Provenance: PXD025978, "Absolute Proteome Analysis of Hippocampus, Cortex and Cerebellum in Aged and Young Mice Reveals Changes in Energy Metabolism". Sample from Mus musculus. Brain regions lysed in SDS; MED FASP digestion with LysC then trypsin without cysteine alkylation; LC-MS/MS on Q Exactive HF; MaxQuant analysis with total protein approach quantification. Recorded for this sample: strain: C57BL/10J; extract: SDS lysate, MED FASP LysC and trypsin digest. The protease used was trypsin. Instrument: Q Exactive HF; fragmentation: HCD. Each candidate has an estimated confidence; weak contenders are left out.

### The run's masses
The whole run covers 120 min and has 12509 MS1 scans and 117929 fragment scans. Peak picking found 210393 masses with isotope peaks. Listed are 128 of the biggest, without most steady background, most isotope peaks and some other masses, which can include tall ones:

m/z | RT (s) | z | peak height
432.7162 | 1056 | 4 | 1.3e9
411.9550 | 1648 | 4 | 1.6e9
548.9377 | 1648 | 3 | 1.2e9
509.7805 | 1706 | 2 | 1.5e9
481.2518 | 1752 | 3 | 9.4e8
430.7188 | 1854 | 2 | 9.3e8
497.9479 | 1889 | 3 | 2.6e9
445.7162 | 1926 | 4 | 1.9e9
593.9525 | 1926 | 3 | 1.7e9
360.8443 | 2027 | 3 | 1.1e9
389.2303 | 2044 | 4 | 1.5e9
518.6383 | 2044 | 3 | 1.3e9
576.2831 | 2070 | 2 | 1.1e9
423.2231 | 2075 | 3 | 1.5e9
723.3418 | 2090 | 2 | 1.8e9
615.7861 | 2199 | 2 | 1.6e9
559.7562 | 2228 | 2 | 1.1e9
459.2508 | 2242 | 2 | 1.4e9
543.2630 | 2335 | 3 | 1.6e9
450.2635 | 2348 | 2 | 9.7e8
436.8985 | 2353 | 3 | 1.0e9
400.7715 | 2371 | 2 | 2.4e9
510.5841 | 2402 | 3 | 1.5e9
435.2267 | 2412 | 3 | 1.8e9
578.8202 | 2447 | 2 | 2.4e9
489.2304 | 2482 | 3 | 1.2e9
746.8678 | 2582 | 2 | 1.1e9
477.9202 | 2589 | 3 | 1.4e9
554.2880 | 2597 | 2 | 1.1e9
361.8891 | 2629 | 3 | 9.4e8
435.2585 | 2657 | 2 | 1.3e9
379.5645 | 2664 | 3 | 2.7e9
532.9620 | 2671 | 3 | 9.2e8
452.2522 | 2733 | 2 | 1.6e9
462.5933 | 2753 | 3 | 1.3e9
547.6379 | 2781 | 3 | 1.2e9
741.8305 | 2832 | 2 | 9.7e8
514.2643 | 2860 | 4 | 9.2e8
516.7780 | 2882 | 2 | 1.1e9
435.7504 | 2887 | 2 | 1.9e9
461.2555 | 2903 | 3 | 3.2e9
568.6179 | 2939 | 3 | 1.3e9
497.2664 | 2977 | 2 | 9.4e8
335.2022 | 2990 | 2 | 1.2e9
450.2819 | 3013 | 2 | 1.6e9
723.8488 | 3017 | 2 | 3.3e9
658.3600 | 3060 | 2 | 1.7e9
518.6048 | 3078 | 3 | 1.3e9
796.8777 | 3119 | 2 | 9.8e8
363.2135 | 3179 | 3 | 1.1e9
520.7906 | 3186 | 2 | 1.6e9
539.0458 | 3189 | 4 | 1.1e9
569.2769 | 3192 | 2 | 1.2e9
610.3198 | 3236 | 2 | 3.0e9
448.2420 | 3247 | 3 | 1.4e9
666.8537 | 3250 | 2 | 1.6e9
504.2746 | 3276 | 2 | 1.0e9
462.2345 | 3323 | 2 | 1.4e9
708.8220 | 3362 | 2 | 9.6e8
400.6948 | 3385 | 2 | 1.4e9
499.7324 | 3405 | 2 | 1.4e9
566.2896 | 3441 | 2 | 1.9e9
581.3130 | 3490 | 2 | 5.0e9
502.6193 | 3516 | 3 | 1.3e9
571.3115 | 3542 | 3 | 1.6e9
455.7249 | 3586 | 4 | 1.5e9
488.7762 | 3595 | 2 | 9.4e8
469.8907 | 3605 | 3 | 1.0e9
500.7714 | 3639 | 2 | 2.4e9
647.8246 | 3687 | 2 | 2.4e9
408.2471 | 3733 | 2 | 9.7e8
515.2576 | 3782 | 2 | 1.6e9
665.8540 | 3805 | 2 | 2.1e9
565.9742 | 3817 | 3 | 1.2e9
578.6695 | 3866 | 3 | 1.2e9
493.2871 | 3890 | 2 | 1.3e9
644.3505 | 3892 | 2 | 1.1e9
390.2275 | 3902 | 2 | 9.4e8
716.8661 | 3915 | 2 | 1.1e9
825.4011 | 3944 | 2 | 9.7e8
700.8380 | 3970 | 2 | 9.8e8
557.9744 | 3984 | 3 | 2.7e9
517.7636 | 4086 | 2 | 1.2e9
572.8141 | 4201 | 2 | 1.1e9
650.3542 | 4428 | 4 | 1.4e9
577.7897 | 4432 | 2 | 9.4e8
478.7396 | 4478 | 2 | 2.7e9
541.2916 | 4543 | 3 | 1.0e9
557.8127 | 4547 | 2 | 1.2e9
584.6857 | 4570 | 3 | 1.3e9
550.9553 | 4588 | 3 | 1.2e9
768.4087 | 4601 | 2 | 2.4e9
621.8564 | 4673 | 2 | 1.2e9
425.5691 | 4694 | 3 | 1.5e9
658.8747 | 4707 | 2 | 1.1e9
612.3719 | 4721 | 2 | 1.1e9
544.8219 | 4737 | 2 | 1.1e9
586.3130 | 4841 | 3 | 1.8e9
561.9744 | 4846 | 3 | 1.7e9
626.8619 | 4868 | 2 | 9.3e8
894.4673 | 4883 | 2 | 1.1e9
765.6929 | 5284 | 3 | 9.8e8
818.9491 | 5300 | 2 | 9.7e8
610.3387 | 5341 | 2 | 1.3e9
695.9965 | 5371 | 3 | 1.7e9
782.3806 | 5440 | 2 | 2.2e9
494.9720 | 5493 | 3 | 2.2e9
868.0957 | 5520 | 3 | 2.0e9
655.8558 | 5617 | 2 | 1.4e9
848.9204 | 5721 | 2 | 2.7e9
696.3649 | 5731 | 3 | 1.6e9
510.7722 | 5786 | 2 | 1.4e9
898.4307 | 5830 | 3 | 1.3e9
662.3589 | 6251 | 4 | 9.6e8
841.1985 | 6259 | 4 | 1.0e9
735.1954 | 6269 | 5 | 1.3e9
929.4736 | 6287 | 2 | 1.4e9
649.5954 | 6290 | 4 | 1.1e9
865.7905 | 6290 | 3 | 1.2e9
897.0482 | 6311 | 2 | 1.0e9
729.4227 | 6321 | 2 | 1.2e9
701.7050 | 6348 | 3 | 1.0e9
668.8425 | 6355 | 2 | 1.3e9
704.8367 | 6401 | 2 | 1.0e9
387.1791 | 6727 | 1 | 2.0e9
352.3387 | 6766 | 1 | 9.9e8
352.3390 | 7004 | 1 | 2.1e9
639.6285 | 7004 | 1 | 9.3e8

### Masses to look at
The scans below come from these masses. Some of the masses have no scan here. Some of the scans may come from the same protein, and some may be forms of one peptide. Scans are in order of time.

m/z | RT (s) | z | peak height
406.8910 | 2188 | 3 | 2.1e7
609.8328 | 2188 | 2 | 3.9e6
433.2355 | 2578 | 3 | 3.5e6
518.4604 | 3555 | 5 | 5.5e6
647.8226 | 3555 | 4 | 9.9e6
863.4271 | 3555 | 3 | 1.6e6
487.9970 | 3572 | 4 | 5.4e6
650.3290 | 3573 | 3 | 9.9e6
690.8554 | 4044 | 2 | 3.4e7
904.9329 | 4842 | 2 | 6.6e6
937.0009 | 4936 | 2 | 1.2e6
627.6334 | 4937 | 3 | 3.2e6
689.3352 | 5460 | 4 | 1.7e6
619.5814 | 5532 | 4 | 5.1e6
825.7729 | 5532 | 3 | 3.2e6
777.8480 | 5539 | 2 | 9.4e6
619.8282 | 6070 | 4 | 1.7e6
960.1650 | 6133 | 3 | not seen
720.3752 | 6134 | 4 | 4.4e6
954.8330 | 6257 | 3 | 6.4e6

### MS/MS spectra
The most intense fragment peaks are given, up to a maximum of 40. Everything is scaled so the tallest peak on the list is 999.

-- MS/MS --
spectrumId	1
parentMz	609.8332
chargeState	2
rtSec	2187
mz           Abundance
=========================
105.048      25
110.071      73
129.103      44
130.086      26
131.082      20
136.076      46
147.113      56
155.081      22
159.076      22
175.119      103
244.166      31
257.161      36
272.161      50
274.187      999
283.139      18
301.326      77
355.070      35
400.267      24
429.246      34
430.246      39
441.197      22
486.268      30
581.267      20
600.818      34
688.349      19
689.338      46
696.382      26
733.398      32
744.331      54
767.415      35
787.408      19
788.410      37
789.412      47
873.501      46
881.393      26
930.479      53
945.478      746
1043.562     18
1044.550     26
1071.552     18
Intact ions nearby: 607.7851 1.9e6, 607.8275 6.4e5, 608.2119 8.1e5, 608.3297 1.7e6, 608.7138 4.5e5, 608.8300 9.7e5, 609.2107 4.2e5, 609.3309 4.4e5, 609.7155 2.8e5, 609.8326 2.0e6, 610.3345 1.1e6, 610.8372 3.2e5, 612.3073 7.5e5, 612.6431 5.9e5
Annotation:
m/z 131.082: a2
m/z 136.076: Y immonium
m/z 159.076: b2
m/z 175.119: y1
m/z 244.166: a3
m/z 257.161: y2-17
m/z 272.161: b3
m/z 274.187: y2
m/z 486.268: y4
m/z 696.382: y6-17
m/z 733.398: b7
m/z 767.415: y7-17
m/z 930.479: y8-17
m/z 945.478: b9
m/z 1043.562: y9-17
m/z 1044.550: b10
Candidate: SAIYAARPDVR
Est. probability: 99%
Protein: Beta-adducin (Add2, Q9QYB8)

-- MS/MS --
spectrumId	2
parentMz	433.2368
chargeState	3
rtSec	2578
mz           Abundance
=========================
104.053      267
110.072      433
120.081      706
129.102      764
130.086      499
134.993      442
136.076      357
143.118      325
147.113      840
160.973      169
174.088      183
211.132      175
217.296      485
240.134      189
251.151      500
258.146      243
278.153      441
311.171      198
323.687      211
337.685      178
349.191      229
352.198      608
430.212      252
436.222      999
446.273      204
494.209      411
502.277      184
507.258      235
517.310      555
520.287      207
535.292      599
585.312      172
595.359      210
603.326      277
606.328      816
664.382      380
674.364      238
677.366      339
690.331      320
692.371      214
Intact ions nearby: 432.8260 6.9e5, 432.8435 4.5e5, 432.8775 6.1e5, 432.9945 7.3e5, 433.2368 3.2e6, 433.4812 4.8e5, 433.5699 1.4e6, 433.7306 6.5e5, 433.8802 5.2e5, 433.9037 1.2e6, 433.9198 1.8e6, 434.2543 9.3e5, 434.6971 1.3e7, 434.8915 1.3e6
Annotation:
m/z 104.053: M immonium
m/z 110.072: H immonium
m/z 129.102: y1-18
m/z 130.086: y1-17
m/z 147.113: y1
m/z 240.134: internal AVS-18
m/z 251.151: b2
m/z 258.146: internal AVS
m/z 278.153: y2
m/z 311.171: b6(2+)
m/z 337.685: b7-18(2+)
m/z 349.191: y3
m/z 352.198: b3
m/z 436.222: y4
m/z 502.277: b5-18
m/z 520.287: b5
m/z 535.292: y5
m/z 603.326: b6-18
m/z 606.328: y6
m/z 664.382: a7
m/z 674.364: b7-18
m/z 677.366: y7
m/z 692.371: b7
Candidate: LHTPATAAVSAMK
Est. probability: 99%
Protein: Beta-adducin (Add2, Q9QYB8)

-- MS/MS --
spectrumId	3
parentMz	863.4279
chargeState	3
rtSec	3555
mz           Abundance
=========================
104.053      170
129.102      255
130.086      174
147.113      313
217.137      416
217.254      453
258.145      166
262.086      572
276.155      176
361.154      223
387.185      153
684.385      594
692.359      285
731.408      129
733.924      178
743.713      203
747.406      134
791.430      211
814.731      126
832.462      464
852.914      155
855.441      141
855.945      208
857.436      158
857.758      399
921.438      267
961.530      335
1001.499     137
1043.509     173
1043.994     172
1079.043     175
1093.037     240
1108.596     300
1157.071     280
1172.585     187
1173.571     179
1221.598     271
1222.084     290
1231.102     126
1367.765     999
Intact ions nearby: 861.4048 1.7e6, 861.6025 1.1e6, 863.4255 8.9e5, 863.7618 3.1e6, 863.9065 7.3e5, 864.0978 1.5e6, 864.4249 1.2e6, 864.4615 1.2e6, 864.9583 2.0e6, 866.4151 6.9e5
Annotation:
m/z 104.053: M immonium
m/z 129.102: y1-18
m/z 130.086: y1-17
m/z 147.113: y1
m/z 217.137: a2
m/z 258.145: y2-18
m/z 276.155: y2
m/z 387.185: y3-17
m/z 743.713: y18(3+)
m/z 747.406: y6
m/z 852.914: b14(2+)
m/z 857.436: parent-18(3+)
m/z 857.758: parent-17(3+)
m/z 921.438: b15(2+)
m/z 1001.499: y16(2+)
m/z 1043.509: b17(2+)
m/z 1093.037: b18(2+)
m/z 1157.071: b19(2+)
m/z 1172.585: y19(2+)
m/z 1221.598: b20(2+)
Candidate: MLDNLGYRTGYTYRHPFVQEK
Est. probability: 90%
Protein: Beta-adducin (Add2, Q9QYB8)

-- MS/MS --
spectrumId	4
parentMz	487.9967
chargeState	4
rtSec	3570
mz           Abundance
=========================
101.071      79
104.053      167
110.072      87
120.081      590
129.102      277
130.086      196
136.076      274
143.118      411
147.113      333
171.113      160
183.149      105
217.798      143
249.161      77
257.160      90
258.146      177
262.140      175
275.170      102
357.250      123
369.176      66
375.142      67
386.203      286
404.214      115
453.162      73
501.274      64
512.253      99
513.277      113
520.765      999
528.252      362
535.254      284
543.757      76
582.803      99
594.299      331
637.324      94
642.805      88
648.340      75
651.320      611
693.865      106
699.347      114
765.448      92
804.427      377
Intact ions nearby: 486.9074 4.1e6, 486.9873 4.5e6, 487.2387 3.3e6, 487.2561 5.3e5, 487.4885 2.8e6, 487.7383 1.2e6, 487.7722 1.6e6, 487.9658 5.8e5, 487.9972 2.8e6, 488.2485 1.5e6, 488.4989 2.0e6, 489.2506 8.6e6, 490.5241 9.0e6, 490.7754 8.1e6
Annotation:
m/z 101.071: Q immonium
m/z 104.053: M immonium
m/z 120.081: F immonium
m/z 129.102: y1-18
m/z 130.086: y1-17
m/z 147.113: y1
m/z 257.160: y2-18
m/z 258.146: y2-17
m/z 275.170: y2
m/z 386.203: y3-18
m/z 404.214: y3
m/z 512.253: b9-17(2+)
m/z 513.277: internal DLRQ
m/z 520.765: b9(2+)
m/z 528.252: b5
m/z 535.254: y4
m/z 594.299: b10(2+)
m/z 642.805: b11-17(2+)
m/z 648.340: y5
m/z 651.320: b11(2+)
m/z 699.347: b12-17(2+)
Candidate: NRAADLRQDFNLMEQK
Est. probability: 99%
Protein: Beta-adducin (Add2, Q9QYB8)

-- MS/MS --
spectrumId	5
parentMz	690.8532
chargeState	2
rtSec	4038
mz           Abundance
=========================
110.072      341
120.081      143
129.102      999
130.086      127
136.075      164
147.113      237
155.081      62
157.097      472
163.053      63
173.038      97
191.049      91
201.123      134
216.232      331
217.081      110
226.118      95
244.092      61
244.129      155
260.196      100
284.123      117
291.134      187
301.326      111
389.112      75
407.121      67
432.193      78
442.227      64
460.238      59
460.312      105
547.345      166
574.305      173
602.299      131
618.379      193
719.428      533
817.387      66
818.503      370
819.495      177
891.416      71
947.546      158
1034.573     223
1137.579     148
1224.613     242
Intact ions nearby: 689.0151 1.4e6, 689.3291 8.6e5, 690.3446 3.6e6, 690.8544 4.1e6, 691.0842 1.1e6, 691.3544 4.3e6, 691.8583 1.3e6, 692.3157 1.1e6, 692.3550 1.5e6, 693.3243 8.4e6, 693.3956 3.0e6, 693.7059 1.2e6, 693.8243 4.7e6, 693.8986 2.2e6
Annotation:
m/z 129.102: a2
m/z 130.086: y1-17
m/z 147.113: y1
m/z 157.097: b2
m/z 163.053: internal SC-28
m/z 173.038: internal SC-18
m/z 191.049: internal SC
m/z 201.123: internal VT
m/z 217.081: internal SE
m/z 226.118: b3-18
m/z 244.129: b3
m/z 260.196: y2
m/z 407.121: internal SCSE
m/z 460.312: y4
m/z 547.345: y5
m/z 618.379: y6
m/z 719.428: y7
m/z 818.503: y8
m/z 947.546: y9
m/z 1034.573: y10
m/z 1137.579: y11
m/z 1224.613: y12
Candidate: GVSCSEVTASSLIK
Est. probability: 99%
Protein: Beta-adducin (Add2, Q9QYB8)

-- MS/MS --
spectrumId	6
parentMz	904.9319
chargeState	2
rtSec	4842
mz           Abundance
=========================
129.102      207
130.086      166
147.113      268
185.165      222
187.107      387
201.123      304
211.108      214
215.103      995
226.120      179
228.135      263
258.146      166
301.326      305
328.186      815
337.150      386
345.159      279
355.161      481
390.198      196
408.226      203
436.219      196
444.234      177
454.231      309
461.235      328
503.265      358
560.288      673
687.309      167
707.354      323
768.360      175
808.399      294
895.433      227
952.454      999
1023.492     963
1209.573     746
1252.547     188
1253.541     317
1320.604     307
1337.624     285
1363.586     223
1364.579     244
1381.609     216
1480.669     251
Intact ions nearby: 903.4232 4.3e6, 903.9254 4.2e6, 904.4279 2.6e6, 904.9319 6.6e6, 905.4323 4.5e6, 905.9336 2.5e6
Annotation:
m/z 129.102: y1-18
m/z 130.086: y1-17
m/z 147.113: y1
m/z 187.107: internal SV
m/z 201.123: a2
m/z 211.108: b2-18
m/z 228.135: internal VQ
m/z 258.146: a3
m/z 355.161: b4-18
m/z 454.231: b5-18
m/z 503.265: y4
m/z 560.288: y5
m/z 707.354: y6
m/z 768.360: b7-18
m/z 808.399: y7
m/z 895.433: y8
m/z 952.454: y9
m/z 1023.492: y10
m/z 1209.573: y11
m/z 1320.604: y12-17
m/z 1337.624: y12
Candidate: EVGSVQWAGSTFGPMQK
Est. probability: 99%
Protein: Beta-adducin (Add2, Q9QYB8)

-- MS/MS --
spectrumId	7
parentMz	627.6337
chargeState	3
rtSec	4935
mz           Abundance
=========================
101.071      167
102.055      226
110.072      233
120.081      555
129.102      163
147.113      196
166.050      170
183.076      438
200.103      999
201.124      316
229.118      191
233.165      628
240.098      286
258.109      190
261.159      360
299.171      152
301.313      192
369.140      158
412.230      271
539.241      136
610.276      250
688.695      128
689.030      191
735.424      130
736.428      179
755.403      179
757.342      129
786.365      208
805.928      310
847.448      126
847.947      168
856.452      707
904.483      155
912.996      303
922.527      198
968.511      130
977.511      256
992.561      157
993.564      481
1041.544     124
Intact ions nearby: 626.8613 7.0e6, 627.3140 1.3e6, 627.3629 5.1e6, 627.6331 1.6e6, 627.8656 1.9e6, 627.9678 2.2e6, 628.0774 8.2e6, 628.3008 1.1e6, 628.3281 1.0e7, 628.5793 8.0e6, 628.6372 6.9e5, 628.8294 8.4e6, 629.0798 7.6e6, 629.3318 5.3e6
Annotation:
m/z 102.055: E immonium
m/z 110.072: H immonium
m/z 120.081: F immonium
m/z 129.102: y1-18
m/z 147.113: y1
m/z 539.241: b5
m/z 610.276: b6
m/z 786.365: y6
Candidate: NHGMVALGDTVEEAFYK
Est. probability: 90%
Protein: Beta-adducin (Add2, Q9QYB8)

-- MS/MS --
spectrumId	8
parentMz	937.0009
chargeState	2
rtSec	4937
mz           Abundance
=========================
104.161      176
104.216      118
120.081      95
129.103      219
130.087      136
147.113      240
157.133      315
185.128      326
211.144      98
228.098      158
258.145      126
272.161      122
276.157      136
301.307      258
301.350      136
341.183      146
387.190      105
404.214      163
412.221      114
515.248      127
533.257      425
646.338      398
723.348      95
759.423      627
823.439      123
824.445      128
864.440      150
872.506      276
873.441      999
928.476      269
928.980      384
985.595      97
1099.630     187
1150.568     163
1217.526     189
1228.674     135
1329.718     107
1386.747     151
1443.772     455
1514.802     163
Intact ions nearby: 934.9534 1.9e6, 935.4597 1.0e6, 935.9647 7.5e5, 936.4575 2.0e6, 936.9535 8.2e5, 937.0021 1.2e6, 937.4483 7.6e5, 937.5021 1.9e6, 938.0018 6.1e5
Annotation:
m/z 129.103: y1-18
m/z 130.087: y1-17
m/z 147.113: y1
m/z 157.133: a2
m/z 185.128: b2
m/z 258.145: y2-18
m/z 272.161: b3
m/z 276.157: y2
m/z 341.183: b4-18
m/z 387.190: y3-17
m/z 404.214: y3
m/z 412.221: b5-18
m/z 515.248: y4-18
m/z 533.257: y4
m/z 646.338: y5
m/z 759.423: y6
m/z 872.506: y7
m/z 928.476: parent-17(2+)
m/z 928.980: parent-17(2+) iso1
m/z 985.595: y8
m/z 1099.630: y9
m/z 1228.674: y10
m/z 1329.718: y11
m/z 1386.747: y12
m/z 1443.772: y13
m/z 1514.802: y14
Candidate: ALSSAGGTENLILLEQEK
Est. probability: 99%
Protein: Beta-adducin (Add2, Q9QYB8)

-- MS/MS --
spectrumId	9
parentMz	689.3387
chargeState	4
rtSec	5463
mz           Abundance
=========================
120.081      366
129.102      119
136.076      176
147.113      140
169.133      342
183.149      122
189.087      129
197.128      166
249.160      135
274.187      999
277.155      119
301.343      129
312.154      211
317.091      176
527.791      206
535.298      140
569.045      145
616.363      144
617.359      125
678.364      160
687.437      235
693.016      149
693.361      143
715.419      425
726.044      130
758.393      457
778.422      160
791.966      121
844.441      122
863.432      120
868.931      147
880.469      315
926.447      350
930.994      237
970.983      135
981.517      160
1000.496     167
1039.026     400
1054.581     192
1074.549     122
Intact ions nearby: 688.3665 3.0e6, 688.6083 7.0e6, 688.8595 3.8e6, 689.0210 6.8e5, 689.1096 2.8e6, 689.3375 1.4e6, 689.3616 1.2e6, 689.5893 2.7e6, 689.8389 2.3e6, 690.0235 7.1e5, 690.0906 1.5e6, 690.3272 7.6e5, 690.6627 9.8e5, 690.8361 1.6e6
Annotation:
m/z 120.081: F immonium
m/z 136.076: Y immonium
m/z 169.133: internal PV-28
m/z 197.128: internal PV
m/z 249.160: internal IY-28
m/z 274.187: y2
m/z 277.155: internal IY
m/z 312.154: internal PVD
m/z 317.091: b4-18
m/z 678.364: y12(2+)
m/z 693.016: y19(3+)
m/z 726.044: y20(3+)
m/z 758.393: y21(3+)
m/z 778.422: y14(2+)
m/z 880.469: y16(2+)
m/z 930.994: y17(2+)
m/z 981.517: y18(2+)
m/z 1039.026: y19(2+)
Candidate: GSSCFPVDTTGFSLHSAIYAARPDVR
Est. probability: 90%
Protein: Beta-adducin (Add2, Q9QYB8)

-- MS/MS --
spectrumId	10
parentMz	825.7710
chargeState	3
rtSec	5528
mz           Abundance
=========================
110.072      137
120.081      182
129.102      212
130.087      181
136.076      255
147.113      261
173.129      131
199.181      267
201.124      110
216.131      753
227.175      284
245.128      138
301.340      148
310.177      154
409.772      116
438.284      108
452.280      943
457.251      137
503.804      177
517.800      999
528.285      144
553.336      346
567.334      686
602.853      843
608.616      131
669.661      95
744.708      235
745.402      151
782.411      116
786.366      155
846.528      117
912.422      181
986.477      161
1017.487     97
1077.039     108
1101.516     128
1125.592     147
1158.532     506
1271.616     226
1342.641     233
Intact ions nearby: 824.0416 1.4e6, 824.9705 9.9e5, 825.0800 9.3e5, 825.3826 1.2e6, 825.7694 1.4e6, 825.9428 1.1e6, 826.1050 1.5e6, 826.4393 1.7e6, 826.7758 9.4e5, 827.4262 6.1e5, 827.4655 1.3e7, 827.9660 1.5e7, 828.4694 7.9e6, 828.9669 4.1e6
Annotation:
m/z 110.072: H immonium
m/z 120.081: F immonium
m/z 129.102: y1-18
m/z 130.087: y1-17
m/z 136.076: Y immonium
m/z 147.113: y1
m/z 173.129: internal TV-28
m/z 199.181: a2
m/z 201.124: internal TV
m/z 227.175: b2
m/z 310.177: y2
m/z 452.280: b8(2+)
m/z 517.800: b9(2+)
m/z 528.285: y4
m/z 567.334: b10(2+)
m/z 602.853: b11(2+)
m/z 786.366: y6
m/z 846.528: b7
m/z 986.477: y8
m/z 1101.516: y9
m/z 1158.532: y10
m/z 1271.616: y11
m/z 1342.641: y12
Candidate: ILVLRNHGMVALGDTVEEAFYK
Est. probability: 99%
Protein: Beta-adducin (Add2, Q9QYB8)

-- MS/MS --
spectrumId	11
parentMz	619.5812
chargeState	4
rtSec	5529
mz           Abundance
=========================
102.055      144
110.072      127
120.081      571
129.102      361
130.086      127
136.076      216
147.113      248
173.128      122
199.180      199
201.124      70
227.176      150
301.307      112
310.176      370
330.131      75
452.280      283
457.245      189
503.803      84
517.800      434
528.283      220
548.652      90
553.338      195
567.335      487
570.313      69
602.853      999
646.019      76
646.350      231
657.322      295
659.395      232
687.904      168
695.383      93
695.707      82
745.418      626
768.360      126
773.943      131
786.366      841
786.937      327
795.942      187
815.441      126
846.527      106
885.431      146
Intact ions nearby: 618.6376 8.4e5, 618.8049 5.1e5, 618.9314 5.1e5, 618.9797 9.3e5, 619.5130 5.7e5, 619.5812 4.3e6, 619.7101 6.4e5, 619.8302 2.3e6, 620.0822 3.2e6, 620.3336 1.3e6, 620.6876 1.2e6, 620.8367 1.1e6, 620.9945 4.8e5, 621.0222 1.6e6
Same neutral mass as scan 10, in a different charge state and at about the same time. Recurring here: scan 10's b8(2+), b9(2+), b10(2+), b11(2+), y1, y2, y4 and y6.
Annotation:
m/z 102.055: E immonium
m/z 110.072: H immonium
m/z 120.081: F immonium
m/z 129.102: y1-18
m/z 130.086: y1-17
m/z 136.076: Y immonium
m/z 147.113: y1
m/z 173.128: internal TV-28
m/z 199.180: a2
m/z 201.124: internal TV
m/z 227.176: b2
m/z 310.176: y2
m/z 330.131: internal EEA
m/z 452.280: b8(2+)
m/z 457.245: y3
m/z 517.800: b9(2+)
m/z 528.283: y4
m/z 567.335: b10(2+)
m/z 602.853: b11(2+)
m/z 657.322: y5
m/z 659.395: b12(2+)
m/z 687.904: b13(2+)
m/z 745.418: b14(2+)
m/z 768.360: y6-18
m/z 786.366: y6
m/z 786.937: b15-18(2+)
m/z 795.942: b15(2+)
m/z 846.527: b7
m/z 885.431: y7
Candidate: ILVLRNHGMVALGDTVEEAFYK
Est. probability: 99%
Protein: Beta-adducin (Add2, Q9QYB8)

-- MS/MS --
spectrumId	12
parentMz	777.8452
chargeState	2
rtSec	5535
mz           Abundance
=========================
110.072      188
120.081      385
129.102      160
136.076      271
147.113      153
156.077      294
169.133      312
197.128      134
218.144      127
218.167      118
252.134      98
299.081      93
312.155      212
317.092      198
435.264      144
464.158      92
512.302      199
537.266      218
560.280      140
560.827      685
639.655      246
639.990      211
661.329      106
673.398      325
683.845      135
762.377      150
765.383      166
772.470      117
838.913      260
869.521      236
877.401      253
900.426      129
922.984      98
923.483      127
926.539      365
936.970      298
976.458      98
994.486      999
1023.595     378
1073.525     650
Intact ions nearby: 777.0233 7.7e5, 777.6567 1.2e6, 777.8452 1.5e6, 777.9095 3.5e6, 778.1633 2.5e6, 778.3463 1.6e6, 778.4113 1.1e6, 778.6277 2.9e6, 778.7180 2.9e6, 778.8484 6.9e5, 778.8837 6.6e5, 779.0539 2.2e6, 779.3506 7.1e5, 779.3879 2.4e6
Annotation:
m/z 110.072: H immonium
m/z 120.081: F immonium
m/z 156.077: y1
m/z 312.155: internal PVD
m/z 317.092: b4-18
m/z 464.158: b5-18
m/z 537.266: y10(2+)
m/z 560.280: y5
m/z 661.329: y6
m/z 762.377: y7
m/z 877.401: y8
m/z 1073.525: y10
Candidate: GSSCFPVDTTGFSLH
Est. probability: 99%
Protein: Beta-adducin (Add2, Q9QYB8)

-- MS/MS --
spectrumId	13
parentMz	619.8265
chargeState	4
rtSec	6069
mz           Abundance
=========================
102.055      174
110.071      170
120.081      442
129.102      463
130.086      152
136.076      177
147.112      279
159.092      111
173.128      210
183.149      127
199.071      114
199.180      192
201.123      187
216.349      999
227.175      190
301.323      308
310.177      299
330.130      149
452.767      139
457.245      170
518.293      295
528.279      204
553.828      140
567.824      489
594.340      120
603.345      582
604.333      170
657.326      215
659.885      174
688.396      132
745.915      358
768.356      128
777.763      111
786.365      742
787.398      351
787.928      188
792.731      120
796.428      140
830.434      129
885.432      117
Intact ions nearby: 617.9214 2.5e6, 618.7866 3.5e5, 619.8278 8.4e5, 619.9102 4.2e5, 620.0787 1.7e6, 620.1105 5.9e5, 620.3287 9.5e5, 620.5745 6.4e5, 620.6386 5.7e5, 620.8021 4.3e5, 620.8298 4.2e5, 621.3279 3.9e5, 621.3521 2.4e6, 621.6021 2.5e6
Against scan 11, the neutral mass is about 0.98 Da heavier. Recurring here: that scan's b2, y1, y2, y3, y4, y5, y6 and y7. Shifted by that mass, divided by the ion's charge: that scan's b8(2+) to 452.767, b9(2+) to 518.293, b10(2+) to 567.824, b11(2+) to 603.345, b12(2+) to 659.885.
Annotation:
m/z 102.055: E immonium
m/z 110.071: H immonium
m/z 120.081: F immonium
m/z 129.102: y1-18
m/z 130.086: y1-17
m/z 136.076: Y immonium
m/z 147.112: y1
m/z 173.128: internal TV-28
m/z 199.180: a2
m/z 201.123: internal TV
m/z 227.175: b2
m/z 310.177: y2
m/z 330.130: internal EEA
m/z 452.767: b8(2+)
m/z 457.245: y3
m/z 518.293: b9(2+)
m/z 528.279: y4
m/z 567.824: b10(2+)
m/z 594.340: b11-18(2+)
m/z 603.345: b11(2+)
m/z 657.326: y5
m/z 659.885: b12(2+)
m/z 688.396: b13(2+)
m/z 745.915: b14(2+)
m/z 768.356: y6-18
m/z 786.365: y6
m/z 787.928: b15-17(2+)
m/z 796.428: b15(2+)
m/z 885.432: y7
Candidate: ILVLRN[+0.9840]HGMVALGDTVEEAFYK
Est. probability: 90%
Protein: Beta-adducin (Add2, Q9QYB8)

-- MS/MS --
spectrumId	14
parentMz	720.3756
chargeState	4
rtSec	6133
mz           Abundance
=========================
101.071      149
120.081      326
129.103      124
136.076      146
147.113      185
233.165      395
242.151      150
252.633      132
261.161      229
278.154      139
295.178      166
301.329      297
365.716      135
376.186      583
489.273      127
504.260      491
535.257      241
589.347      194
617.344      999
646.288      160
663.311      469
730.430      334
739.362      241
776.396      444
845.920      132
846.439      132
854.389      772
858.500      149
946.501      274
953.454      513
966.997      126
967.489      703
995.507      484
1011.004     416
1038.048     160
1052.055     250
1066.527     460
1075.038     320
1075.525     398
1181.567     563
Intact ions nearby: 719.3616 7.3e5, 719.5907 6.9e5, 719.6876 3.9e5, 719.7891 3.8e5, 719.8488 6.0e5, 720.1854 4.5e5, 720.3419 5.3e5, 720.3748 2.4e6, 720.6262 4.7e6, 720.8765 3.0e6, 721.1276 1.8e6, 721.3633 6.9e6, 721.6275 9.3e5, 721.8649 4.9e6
Annotation:
m/z 101.071: Q immonium
m/z 120.081: b2-17(2+)
m/z 129.103: y1-18
m/z 147.113: y1
m/z 242.151: internal LQ
m/z 252.633: b4(2+)
m/z 278.154: y2
m/z 365.716: b6(2+)
m/z 504.260: b4
m/z 535.257: y4
m/z 589.347: a5
m/z 617.344: b5
m/z 646.288: y5-17
m/z 663.311: y5
m/z 730.430: b6
m/z 776.396: y6
m/z 946.501: y8
m/z 966.997: b16(2+)
m/z 967.489: y16(2+)
m/z 995.507: b17(2+)
m/z 1011.004: y17(2+)
m/z 1052.055: b18(2+)
m/z 1066.527: y18-17(2+)
m/z 1075.038: y18(2+)
Candidate: RVTM[+15.9949]ILQSPSFREELEGLIQEQMK
Est. probability: 99%
Protein: Beta-adducin (Add2, Q9QYB8)
Apparently also in the isolation window: LFDLVDGFAESTK/2 at m/z 721.36, with b2 261.161, b3 376.186, b4 489.273, y7 739.362, y8 854.389, y9 953.454, y11 1181.567

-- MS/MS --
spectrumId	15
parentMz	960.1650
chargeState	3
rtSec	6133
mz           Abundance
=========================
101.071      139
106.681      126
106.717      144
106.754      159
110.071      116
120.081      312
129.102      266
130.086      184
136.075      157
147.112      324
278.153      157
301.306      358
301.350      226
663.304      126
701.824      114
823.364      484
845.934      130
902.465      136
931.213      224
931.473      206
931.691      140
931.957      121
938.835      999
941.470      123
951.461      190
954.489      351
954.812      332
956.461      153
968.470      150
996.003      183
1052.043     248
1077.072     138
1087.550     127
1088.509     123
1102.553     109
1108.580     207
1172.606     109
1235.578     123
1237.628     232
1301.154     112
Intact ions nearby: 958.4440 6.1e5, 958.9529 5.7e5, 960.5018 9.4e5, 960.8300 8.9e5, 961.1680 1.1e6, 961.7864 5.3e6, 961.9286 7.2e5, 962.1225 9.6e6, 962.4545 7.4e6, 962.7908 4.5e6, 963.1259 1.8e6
The same neutral mass as scan 14, in a different charge state and at about the same time. The peaks in common include that scan's b18(2+), y1, y2 and y5.
Annotation:
m/z 101.071: Q immonium
m/z 120.081: b2-17(2+)
m/z 129.102: y1-18
m/z 130.086: y1-17
m/z 147.112: y1
m/z 278.153: y2
m/z 663.304: y5
m/z 845.934: b14(2+)
m/z 902.465: b15(2+)
m/z 954.489: parent-17(3+)
m/z 1052.043: b18(2+)
m/z 1108.580: b19(2+)
m/z 1172.606: b20(2+)
m/z 1301.154: b22(2+)
Candidate: RVTM[+15.9949]ILQSPSFREELEGLIQEQMK
Est. probability: 90%
Protein: Beta-adducin (Add2, Q9QYB8)

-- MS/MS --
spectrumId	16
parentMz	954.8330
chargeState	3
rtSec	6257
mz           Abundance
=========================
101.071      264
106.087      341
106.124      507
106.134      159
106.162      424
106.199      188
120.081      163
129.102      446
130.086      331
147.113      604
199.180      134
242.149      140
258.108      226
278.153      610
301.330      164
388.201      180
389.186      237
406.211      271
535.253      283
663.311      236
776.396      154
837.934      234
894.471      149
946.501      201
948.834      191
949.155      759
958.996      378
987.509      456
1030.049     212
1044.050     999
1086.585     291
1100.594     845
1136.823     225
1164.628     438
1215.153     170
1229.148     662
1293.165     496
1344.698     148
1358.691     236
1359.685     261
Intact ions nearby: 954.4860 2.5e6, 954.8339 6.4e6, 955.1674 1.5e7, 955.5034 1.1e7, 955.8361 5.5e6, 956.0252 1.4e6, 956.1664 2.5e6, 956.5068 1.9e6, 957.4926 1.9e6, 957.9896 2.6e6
Compared with scan 15, the neutral mass is about 16.00 Da lighter. Recurring here: that scan's y1, y2 and y5. Moved by the same mass, divided by the ion's charge: scan 15's b14(2+) to 837.934, b15(2+) to 894.471, b18(2+) to 1044.050, b19(2+) to 1100.594, b20(2+) to 1164.628.
Annotation:
m/z 101.071: Q immonium
m/z 120.081: b2-17(2+)
m/z 129.102: y1-18
m/z 130.086: y1-17
m/z 147.113: y1
m/z 242.149: internal LQ
m/z 258.108: internal QE
m/z 278.153: y2
m/z 388.201: y3-18
m/z 389.186: y3-17
m/z 406.211: y3
m/z 535.253: y4
m/z 663.311: y5
m/z 776.396: y6
m/z 837.934: b14(2+)
m/z 894.471: b15(2+)
m/z 946.501: y8
m/z 948.834: parent-18(3+)
m/z 949.155: parent-17(3+)
m/z 958.996: b16(2+)
m/z 987.509: b17(2+)
m/z 1044.050: b18(2+)
m/z 1100.594: b19(2+)
m/z 1164.628: b20(2+)
m/z 1229.148: b21(2+)
m/z 1293.165: b22(2+)
m/z 1344.698: y23-18(2+)
m/z 1358.691: b23(2+)
Candidate: RVTMILQSPSFREELEGLIQEQMK
Est. probability: 90%
Protein: Beta-adducin (Add2, Q9QYB8)

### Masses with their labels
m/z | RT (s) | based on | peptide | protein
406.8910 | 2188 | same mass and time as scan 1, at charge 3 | SAIYAARPDVR | Add2
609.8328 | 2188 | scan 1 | SAIYAARPDVR | Add2
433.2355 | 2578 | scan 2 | LHTPATAAVSAMK | Add2
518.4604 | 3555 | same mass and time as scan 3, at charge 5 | MLDNLGYRTGYTYRHPFVQEK | Add2
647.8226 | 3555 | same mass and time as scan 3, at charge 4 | MLDNLGYRTGYTYRHPFVQEK | Add2
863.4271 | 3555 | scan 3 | MLDNLGYRTGYTYRHPFVQEK | Add2
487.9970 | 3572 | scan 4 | NRAADLRQDFNLMEQK | Add2
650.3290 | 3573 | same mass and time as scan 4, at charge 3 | NRAADLRQDFNLMEQK | Add2
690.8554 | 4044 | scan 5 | GVSCSEVTASSLIK | Add2
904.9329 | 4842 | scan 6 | EVGSVQWAGSTFGPMQK | Add2
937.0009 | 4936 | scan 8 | ALSSAGGTENLILLEQEK | Add2
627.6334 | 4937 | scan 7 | NHGMVALGDTVEEAFYK | Add2
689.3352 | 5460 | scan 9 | GSSCFPVDTTGFSLHSAIYAARPDVR | Add2
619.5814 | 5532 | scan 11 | ILVLRNHGMVALGDTVEEAFYK | Add2
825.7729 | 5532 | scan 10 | ILVLRNHGMVALGDTVEEAFYK | Add2
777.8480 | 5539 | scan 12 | GSSCFPVDTTGFSLH | Add2
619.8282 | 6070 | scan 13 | ILVLRN[+0.9840]HGMVALGDTVEEAFYK | Add2
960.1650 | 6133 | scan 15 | RVTM[+15.9949]ILQSPSFREELEGLIQEQMK | Add2
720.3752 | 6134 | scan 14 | RVTM[+15.9949]ILQSPSFREELEGLIQEQMK | Add2
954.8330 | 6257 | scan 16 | RVTMILQSPSFREELEGLIQEQMK | Add2

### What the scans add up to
- Scans 1, 2, 3, 4, 5, 6, 7, 8, 9, 10, 11, 12, 13, 14, 15 and 16: 12 peptides of Beta-adducin (Add2, Q9QYB8). These scans cover residues 36-51, 53-76, 174-187, 198-223, 228-240, 284-305, 319-336, 341-357 and 371-391 of its 725 residues.